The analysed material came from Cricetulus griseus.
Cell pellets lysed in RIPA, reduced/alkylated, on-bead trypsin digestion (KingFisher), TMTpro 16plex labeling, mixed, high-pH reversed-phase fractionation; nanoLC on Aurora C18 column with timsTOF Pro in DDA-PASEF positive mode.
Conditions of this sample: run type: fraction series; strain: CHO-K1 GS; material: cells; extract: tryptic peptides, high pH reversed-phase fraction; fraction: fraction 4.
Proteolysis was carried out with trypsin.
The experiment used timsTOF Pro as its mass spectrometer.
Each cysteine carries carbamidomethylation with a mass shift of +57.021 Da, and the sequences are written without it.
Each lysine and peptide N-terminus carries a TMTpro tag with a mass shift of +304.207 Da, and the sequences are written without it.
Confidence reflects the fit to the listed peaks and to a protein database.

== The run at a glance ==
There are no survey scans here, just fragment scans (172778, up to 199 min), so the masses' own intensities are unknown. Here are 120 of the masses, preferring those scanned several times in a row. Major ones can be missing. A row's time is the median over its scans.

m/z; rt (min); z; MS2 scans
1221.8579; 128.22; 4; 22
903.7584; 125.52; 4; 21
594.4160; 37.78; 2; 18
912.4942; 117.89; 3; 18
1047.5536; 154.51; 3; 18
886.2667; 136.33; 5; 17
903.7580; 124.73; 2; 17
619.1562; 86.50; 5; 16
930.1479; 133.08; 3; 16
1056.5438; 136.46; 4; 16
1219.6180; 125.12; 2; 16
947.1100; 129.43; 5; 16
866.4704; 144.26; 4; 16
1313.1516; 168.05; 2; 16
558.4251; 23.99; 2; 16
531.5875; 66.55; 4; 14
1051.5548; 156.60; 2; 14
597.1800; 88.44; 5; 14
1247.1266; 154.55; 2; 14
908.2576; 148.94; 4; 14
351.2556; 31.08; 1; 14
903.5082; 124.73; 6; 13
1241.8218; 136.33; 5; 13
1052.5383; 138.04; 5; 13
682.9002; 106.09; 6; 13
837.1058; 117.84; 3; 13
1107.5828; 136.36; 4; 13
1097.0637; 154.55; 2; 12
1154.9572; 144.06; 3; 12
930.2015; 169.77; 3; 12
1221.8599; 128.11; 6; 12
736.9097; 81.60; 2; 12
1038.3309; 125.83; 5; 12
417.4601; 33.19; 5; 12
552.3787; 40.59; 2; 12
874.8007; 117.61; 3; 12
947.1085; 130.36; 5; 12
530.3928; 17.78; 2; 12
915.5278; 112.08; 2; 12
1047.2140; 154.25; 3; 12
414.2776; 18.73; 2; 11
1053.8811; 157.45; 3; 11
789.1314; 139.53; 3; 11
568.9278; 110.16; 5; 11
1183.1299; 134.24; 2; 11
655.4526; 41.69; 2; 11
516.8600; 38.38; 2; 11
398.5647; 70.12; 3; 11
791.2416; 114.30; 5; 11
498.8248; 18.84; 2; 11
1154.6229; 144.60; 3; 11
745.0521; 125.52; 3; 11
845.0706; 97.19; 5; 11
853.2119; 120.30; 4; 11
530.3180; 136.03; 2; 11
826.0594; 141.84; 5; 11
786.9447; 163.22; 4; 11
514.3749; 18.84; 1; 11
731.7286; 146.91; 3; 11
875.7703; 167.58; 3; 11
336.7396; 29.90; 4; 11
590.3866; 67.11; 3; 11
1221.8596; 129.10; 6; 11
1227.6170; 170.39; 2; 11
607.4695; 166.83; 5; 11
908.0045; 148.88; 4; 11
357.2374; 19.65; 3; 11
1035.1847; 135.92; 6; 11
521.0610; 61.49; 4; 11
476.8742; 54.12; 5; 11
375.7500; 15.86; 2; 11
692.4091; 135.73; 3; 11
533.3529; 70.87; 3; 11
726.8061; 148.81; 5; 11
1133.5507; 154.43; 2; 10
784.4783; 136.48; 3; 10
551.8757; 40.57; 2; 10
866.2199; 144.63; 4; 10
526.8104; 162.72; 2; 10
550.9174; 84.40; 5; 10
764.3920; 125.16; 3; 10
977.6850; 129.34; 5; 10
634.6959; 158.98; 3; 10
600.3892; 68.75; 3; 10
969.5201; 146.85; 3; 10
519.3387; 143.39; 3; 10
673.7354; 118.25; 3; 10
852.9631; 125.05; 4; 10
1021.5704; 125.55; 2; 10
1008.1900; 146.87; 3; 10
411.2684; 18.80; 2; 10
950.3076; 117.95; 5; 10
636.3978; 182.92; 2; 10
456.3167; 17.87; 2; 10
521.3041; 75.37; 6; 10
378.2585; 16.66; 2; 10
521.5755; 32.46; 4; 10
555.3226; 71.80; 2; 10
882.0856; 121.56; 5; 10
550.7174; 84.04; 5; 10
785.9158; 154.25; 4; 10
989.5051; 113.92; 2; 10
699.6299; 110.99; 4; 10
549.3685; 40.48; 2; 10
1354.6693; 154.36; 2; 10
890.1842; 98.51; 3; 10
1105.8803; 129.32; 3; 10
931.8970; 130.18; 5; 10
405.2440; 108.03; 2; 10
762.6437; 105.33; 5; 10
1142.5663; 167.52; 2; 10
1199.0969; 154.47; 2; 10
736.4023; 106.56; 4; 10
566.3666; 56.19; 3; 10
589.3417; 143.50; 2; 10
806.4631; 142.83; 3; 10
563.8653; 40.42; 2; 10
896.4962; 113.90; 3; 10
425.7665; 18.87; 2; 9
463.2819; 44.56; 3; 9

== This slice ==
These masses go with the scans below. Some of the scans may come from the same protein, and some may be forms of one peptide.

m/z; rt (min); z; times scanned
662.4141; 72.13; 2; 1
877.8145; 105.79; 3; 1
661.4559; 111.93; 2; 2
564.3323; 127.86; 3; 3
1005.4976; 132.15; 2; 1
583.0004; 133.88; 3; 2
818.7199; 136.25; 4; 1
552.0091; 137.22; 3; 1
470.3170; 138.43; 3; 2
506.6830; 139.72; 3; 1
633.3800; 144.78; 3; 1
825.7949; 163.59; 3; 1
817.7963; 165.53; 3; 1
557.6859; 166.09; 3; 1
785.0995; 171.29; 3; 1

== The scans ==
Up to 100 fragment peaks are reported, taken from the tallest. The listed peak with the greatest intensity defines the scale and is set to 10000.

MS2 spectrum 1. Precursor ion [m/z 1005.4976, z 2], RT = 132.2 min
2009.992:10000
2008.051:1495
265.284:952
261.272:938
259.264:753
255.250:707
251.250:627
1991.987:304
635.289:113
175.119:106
Assigned peaks:
175.119 y1
635.289 y6
2009.992 parent
Best candidate: SSSLSFTVFDMSGQGR, low, 60%

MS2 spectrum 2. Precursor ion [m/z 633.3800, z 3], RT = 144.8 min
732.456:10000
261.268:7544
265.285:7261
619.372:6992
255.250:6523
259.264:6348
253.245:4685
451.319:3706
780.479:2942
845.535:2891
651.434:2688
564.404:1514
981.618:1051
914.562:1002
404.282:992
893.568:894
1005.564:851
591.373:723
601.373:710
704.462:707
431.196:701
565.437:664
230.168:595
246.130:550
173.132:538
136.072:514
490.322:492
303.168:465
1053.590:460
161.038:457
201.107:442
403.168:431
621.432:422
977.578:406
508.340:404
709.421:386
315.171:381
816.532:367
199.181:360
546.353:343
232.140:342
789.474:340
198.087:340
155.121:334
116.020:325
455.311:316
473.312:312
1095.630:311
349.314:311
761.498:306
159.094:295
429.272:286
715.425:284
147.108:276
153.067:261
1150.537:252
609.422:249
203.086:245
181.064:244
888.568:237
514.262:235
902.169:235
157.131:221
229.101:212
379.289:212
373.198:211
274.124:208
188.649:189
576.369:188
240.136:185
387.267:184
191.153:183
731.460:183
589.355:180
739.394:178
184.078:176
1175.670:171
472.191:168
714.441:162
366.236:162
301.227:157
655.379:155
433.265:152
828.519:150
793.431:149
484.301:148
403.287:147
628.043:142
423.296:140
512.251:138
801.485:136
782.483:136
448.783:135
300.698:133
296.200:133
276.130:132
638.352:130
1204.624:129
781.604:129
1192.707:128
Assigned peaks:
451.319 y1
564.404 y2
651.434 y3
780.479 y4
893.568 y5
1053.590 y6
404.282 b1
619.372 b3
732.456 b4
845.535 b5
1005.564 b6
714.441 b4-H2O
715.425 b4-NH3
828.519 b5-NH3
591.373 a3
704.462 a4
977.578 a6
Best candidate: VSQLLCLESIK, very high, 99%

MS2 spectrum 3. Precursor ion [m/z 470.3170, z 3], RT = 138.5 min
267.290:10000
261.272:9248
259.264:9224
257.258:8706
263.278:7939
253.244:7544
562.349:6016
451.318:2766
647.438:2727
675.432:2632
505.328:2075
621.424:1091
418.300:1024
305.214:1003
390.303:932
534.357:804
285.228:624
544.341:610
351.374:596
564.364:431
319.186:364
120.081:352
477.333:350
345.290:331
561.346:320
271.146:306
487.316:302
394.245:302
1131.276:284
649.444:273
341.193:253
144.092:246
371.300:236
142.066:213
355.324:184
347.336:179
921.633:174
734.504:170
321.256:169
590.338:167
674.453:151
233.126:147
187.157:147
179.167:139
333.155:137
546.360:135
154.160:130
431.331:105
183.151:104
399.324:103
Assigned peaks:
451.318 y1
621.424 y3
734.504 y4
418.300 b1
505.328 b2
562.349 b3
675.432 b4
487.316 b2-H2O
544.341 b3-H2O
390.303 a1
477.333 a2
534.357 a3
647.438 a4
305.214 intact tag
Best candidate: LSGLLGLK, very high, 99%

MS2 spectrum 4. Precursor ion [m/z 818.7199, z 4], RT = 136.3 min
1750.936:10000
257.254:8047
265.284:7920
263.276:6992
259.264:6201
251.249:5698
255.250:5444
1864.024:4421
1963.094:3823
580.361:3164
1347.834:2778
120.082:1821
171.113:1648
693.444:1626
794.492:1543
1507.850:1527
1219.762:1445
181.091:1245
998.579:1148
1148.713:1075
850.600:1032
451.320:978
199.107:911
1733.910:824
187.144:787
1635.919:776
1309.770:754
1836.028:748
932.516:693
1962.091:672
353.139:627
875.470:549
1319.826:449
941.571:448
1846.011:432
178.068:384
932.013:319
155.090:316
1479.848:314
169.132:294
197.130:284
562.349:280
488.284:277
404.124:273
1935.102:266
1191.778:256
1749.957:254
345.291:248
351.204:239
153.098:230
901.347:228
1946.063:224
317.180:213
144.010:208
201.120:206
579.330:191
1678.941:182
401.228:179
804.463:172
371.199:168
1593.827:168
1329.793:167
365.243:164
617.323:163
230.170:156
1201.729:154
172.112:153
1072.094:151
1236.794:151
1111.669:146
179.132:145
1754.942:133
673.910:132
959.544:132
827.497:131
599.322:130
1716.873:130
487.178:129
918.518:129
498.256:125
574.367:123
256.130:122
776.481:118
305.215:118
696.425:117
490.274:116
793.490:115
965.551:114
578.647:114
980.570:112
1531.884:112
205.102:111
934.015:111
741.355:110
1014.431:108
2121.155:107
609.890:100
Assigned peaks:
451.320 y1
580.361 y2
693.444 y3
794.492 y4
941.571 y5
998.579 y6
1111.669 y7
1309.770 y9
850.600 b2
1148.713 b5
1219.762 b6
1347.834 b7
1507.850 b8
1635.919 b9
1750.936 b10
1864.024 b11
932.516 b11²⁺
1963.094 b12
562.349 y2-H2O
776.481 y4-H2O
980.570 y6-H2O
1329.793 b7-H2O
1733.910 b10-NH3
1846.011 b11-H2O
1946.063 b12-NH3
1072.094 b14-H2O²⁺
1191.778 a6
1319.826 a7
1836.028 a11
1935.102 a12
169.132 internal VP-CO
171.113 internal IG
197.130 internal VP
199.107 internal PT
404.124 internal CQD
120.082 Imm-F
305.215 intact tag
Best candidate: LKPSNAQCQDIVPTIGFTIEK, very high, 99%

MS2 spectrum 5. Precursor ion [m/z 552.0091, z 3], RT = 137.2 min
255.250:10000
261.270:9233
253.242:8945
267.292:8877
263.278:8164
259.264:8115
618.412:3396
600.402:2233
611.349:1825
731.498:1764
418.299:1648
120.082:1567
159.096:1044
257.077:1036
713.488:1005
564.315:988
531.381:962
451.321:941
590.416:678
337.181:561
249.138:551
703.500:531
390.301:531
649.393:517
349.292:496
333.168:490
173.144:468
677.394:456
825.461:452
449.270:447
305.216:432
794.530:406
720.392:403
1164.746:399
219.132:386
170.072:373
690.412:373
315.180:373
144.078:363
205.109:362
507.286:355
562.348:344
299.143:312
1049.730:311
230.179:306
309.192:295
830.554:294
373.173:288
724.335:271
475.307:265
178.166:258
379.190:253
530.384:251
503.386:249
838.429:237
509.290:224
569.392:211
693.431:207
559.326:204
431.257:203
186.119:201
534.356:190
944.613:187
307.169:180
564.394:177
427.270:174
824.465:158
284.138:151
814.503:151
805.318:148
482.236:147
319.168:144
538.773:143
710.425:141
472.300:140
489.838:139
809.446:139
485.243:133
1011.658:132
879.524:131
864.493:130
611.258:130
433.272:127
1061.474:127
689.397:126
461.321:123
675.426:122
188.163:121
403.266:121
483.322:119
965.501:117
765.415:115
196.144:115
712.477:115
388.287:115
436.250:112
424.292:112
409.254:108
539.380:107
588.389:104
Assigned peaks:
451.321 y1
611.349 y2
710.425 y3
824.465 y4
418.299 b1
531.381 b2
618.412 b3
731.498 b4
830.554 b5
944.613 b6
600.402 b3-H2O
713.488 b4-H2O
390.301 a1
503.386 a2
590.416 a3
703.500 a4
305.216 intact tag
Best candidate: LLSIVNVCK, very high, 99%

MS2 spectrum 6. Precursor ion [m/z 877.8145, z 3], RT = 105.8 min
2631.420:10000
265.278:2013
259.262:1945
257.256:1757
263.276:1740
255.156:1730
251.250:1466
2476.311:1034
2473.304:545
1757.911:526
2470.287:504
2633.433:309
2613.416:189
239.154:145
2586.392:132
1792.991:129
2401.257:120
Assigned peaks:
1792.991 y13
2631.420 parent
Best candidate: NCFLCATVTTERPVQVK, low, 60%

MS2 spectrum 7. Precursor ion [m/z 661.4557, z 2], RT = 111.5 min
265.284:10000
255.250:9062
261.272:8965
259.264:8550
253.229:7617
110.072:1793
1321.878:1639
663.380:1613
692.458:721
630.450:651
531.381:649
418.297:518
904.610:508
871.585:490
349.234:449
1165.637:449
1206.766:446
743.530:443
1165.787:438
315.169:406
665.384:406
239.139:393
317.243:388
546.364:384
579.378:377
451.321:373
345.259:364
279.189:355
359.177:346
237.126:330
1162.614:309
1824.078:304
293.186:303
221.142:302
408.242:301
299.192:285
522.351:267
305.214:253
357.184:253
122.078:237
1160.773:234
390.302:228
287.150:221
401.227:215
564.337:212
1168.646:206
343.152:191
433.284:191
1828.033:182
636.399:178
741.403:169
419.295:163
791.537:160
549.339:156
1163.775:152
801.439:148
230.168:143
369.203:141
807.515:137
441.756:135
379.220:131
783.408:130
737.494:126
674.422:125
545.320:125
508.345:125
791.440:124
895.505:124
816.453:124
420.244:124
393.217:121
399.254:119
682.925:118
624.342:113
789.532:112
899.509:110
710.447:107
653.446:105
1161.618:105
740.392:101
Assigned peaks:
451.321 y1
508.345 y2
579.378 y3
692.458 y4
791.537 y5
904.610 y6
418.297 b1
531.381 b2
630.450 b3
743.530 b4
871.585 b6
390.302 a1
305.214 intact tag
Best candidate: LIVLAGK, low, 40%; or LLVLAGK, low, 40%
Mass alone cannot separate the I and L versions.

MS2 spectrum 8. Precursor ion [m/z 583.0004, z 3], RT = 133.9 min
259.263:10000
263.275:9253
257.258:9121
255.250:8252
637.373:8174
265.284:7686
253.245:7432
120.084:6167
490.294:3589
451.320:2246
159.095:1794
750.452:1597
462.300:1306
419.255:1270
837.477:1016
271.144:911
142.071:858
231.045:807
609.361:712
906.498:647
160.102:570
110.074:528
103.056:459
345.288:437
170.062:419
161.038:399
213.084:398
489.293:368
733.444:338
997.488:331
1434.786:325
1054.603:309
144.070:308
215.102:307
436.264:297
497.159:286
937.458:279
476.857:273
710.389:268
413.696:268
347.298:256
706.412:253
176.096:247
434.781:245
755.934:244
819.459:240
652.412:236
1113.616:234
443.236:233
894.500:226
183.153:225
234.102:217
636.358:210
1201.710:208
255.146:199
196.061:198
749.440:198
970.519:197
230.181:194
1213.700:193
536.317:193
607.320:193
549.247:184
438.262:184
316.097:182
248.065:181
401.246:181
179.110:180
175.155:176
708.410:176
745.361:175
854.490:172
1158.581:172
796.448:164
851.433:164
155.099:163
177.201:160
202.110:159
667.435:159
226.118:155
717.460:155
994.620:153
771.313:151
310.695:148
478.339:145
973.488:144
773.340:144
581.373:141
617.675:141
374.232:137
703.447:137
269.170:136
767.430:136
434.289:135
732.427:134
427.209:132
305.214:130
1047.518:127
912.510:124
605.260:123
Assigned peaks:
451.320 y1
419.255 b1
490.294 b2
637.373 b3
750.452 b4
837.477 b5
434.289 y1-NH3
310.695 y2-NH3²⁺
733.444 y3-NH3
732.427 b4-H2O
819.459 b5-H2O
462.300 a2
609.361 a3
305.214 intact tag
Best candidate: NAFISCIWK, moderate, 70%

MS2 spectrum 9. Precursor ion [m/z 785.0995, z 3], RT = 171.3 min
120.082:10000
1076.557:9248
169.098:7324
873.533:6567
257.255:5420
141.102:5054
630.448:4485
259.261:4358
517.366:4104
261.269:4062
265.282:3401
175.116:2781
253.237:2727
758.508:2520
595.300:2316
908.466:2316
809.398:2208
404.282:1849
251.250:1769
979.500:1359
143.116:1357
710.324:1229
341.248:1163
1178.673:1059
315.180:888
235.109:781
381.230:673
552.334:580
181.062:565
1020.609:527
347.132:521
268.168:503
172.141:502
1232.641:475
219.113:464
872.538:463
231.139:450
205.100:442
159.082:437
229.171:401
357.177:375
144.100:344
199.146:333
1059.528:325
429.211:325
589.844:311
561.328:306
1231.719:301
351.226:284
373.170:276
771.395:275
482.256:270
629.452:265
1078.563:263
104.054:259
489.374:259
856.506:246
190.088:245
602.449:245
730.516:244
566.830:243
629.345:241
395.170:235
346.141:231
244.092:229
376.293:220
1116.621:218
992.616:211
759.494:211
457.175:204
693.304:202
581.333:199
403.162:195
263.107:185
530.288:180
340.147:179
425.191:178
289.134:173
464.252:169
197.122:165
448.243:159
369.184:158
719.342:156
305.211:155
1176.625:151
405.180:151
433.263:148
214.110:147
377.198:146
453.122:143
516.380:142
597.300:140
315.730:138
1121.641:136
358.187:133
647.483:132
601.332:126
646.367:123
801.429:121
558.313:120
Assigned peaks:
175.116 y1
377.198 y3
595.300 y5
710.324 y6
809.398 y7
908.466 y8
979.500 y9
1076.557 y10
1232.641 y12
404.282 b1
517.366 b2
630.448 b3
758.508 b4
873.533 b5
1020.609 b6
1121.641 b7
1178.673 b8
289.134 y2-NH3
693.304 y6-NH3
1059.528 y10-NH3
856.506 b5-NH3
376.293 a1
489.374 a2
602.449 a3
730.516 a4
141.102 internal PA-CO
169.098 internal PA
219.113 internal FA
244.092 internal QD
357.177 internal LQD
104.054 Imm-M
120.082 Imm-F
305.211 intact tag
Best candidate: VILQDFTGVPAVVDFAAMR, very high, 99%

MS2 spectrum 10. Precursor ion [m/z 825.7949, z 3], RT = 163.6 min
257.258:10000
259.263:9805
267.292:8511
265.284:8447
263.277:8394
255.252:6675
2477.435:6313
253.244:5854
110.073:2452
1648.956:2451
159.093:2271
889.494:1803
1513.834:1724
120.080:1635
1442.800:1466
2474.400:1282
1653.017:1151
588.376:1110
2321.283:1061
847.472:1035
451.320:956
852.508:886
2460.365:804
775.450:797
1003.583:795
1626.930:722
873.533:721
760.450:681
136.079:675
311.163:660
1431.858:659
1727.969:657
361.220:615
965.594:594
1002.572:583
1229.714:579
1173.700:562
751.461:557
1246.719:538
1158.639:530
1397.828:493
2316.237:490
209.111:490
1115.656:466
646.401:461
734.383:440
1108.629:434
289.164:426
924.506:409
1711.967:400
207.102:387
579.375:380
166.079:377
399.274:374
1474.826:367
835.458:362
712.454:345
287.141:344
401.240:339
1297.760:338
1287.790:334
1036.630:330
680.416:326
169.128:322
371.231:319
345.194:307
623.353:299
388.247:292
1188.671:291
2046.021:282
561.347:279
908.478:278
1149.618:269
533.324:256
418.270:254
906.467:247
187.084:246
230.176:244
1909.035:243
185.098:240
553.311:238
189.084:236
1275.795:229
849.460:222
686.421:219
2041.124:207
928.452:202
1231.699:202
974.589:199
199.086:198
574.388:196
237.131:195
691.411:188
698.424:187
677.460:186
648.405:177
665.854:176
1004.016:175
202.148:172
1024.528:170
Assigned peaks:
451.320 y1
588.376 y2
847.472 y4
533.324 b2
646.401 b3
775.450 b4
889.494 b5
1002.572 b6
1115.656 b7
1229.714 b8
698.424 y3-H2O
906.467 y12-H2O²⁺
1004.016 b14-H2O²⁺
110.073 Imm-H
159.093 Imm-W
Best candidate: IDIENILNWNVMQHK, high, 90%

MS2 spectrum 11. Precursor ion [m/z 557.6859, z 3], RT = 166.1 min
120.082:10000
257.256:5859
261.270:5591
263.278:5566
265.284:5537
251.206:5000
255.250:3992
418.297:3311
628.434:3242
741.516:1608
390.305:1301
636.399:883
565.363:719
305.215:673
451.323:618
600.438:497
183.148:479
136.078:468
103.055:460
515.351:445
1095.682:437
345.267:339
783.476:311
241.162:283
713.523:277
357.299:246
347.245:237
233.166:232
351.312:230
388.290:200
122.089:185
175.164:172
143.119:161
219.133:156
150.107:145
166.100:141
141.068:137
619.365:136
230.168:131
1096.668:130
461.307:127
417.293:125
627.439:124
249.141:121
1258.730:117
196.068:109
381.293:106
Assigned peaks:
451.323 y1
565.363 y2
636.399 y3
783.476 y4
418.297 b1
515.351 b2
628.434 b3
741.516 b4
619.365 y3-NH3
390.305 a1
600.438 a3
713.523 a4
120.082 Imm-F
305.215 intact tag
Best candidate: IPILFFANK, very high, 99%

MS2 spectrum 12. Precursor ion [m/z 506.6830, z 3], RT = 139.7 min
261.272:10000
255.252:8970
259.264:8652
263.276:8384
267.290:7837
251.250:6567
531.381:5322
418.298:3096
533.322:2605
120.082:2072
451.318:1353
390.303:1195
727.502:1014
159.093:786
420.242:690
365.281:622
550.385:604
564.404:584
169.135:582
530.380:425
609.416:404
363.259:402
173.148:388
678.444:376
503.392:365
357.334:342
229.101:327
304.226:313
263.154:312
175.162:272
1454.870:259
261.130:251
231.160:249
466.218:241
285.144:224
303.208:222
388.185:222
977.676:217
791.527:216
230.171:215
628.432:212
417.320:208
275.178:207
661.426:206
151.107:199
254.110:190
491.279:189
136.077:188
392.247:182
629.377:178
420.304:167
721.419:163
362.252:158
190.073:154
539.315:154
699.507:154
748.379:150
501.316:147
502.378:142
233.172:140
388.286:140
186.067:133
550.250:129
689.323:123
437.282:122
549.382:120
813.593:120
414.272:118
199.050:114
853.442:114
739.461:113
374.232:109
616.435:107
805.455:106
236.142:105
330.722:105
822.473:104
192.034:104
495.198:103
Assigned peaks:
451.318 y1
550.385 y2
678.444 y3
791.527 y4
418.298 b1
531.381 b2
628.432 b3
727.502 b4
390.303 a1
699.507 a4
Best candidate: LIPVLQVK, high, 95%

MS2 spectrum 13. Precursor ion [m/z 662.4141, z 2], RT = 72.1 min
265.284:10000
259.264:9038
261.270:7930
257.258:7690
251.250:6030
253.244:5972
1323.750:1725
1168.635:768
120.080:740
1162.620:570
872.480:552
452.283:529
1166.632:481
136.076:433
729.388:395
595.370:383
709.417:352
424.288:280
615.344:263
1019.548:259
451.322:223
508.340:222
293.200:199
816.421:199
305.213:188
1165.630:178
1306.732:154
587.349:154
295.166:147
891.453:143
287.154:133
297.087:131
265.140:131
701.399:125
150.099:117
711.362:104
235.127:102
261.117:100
Assigned peaks:
451.322 y1
305.213 intact tag
Best candidate: LGNVNAK, low, 60%

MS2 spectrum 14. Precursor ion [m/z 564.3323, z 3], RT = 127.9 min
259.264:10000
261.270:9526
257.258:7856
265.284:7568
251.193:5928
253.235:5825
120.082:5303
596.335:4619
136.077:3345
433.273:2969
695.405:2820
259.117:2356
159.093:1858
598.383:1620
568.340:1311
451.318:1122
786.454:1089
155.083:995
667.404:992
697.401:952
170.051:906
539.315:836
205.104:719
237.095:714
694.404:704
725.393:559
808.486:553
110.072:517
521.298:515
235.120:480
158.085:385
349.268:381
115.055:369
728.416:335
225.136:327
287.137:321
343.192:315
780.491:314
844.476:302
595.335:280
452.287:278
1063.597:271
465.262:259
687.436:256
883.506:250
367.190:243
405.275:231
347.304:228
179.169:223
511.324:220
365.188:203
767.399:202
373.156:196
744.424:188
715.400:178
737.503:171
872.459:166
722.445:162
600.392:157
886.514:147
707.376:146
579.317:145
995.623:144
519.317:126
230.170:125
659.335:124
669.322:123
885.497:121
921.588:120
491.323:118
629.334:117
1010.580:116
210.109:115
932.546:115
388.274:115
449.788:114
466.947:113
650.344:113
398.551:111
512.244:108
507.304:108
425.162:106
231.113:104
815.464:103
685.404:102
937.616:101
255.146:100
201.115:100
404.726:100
Assigned peaks:
451.318 y1
598.383 y2
786.454 y4
883.506 y5
433.273 b1
596.335 b2
695.405 b3
808.486 b4
579.317 b2-NH3
405.275 a1
568.340 a2
667.404 a3
780.491 a4
120.082 Imm-F
136.077 Imm-Y
Best candidate: QYVIPGMFK, very high, 99%

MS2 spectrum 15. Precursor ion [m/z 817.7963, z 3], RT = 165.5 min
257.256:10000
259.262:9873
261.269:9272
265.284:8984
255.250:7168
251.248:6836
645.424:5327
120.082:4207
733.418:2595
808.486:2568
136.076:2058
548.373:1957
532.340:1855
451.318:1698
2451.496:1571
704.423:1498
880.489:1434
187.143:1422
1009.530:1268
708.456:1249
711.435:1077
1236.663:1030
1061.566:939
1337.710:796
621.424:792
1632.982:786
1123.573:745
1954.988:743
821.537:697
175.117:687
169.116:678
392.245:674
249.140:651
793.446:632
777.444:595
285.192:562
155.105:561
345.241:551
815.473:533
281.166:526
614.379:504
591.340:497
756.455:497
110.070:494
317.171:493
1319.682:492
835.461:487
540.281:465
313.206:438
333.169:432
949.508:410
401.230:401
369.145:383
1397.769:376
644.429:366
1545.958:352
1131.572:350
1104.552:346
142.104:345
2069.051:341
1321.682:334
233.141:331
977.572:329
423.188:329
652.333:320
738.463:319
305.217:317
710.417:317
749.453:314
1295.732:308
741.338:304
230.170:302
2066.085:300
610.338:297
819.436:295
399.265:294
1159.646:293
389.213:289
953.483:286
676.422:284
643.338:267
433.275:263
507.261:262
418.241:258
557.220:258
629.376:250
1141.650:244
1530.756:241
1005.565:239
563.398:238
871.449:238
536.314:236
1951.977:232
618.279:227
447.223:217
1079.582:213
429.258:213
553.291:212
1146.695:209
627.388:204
Assigned peaks:
451.318 y1
548.373 y2
645.424 y3
392.245 b1
733.418 b4
880.489 b5
1009.530 b6
1123.573 b7
1236.663 b8
1337.710 b9
756.455 y4-NH3
777.444 y11-H2O²⁺
1319.682 b9-H2O
120.082 Imm-F
Best candidate: SPPFFENLTLDLQPPK, very high, 99%

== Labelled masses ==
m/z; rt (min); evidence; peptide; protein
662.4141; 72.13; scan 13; LGNVNAK (uncertain); Dedicator of cytokinesis protein 7 (G3H6A4), if the peptide is right
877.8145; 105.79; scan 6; NCFLCATVTTERPVQVK (uncertain); Exocyst complex component 1 (A0A061IHG8), if the peptide is right
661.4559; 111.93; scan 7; LIVLAGK (only a guess); Cytoplasmic aconitate hydratase (A0A061IHU7), if the peptide is right
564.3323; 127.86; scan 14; QYVIPGMFK; Cytoplasmic aconitate hydratase (A0A061IHU7)
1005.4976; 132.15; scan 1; SSSLSFTVFDMSGQGR (uncertain); Arl6, if the peptide is right
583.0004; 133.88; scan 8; NAFISCIWK (uncertain); Exocyst complex component 1 (A0A061IHG8), if the peptide is right
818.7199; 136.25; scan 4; LKPSNAQCQDIVPTIGFTIEK; Arl6
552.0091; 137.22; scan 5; LLSIVNVCK; Exocyst complex component 1 (A0A061IHG8)
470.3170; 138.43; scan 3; LSGLLGLK; Arl6
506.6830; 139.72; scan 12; LIPVLQVK; a variant or close relative of Dedicator of cytokinesis protein 7 (G3H6A4)
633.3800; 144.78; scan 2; VSQLLCLESIK; Arl6
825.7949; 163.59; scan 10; IDIENILNWNVMQHK; Cytoplasmic aconitate hydratase (A0A061IHU7)
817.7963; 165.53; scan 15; SPPFFENLTLDLQPPK; Cytoplasmic aconitate hydratase (A0A061IHU7)
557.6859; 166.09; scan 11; IPILFFANK; Arl6
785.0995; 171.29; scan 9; VILQDFTGVPAVVDFAAMR; Cytoplasmic aconitate hydratase (A0A061IHU7)

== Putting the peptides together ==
- Scans 2, 3, 4 and 11: 4 peptides of ADP-ribosylation factor-like protein 6 (Arl6, A0A8C2QMN6). These scans cover residues 7-14, 37-57, 123-131 and 143-153 of its 197 residues. Scan 1 may belong here too.
- Scans 9, 10, 14 and 15: 4 peptides of Cytoplasmic aconitate hydratase (H671_2g6033, A0A061IHU7). These scans cover residues 85-99, 110-128, 629-637 and 672-687 of its 916 residues. Scan 7 may belong here too.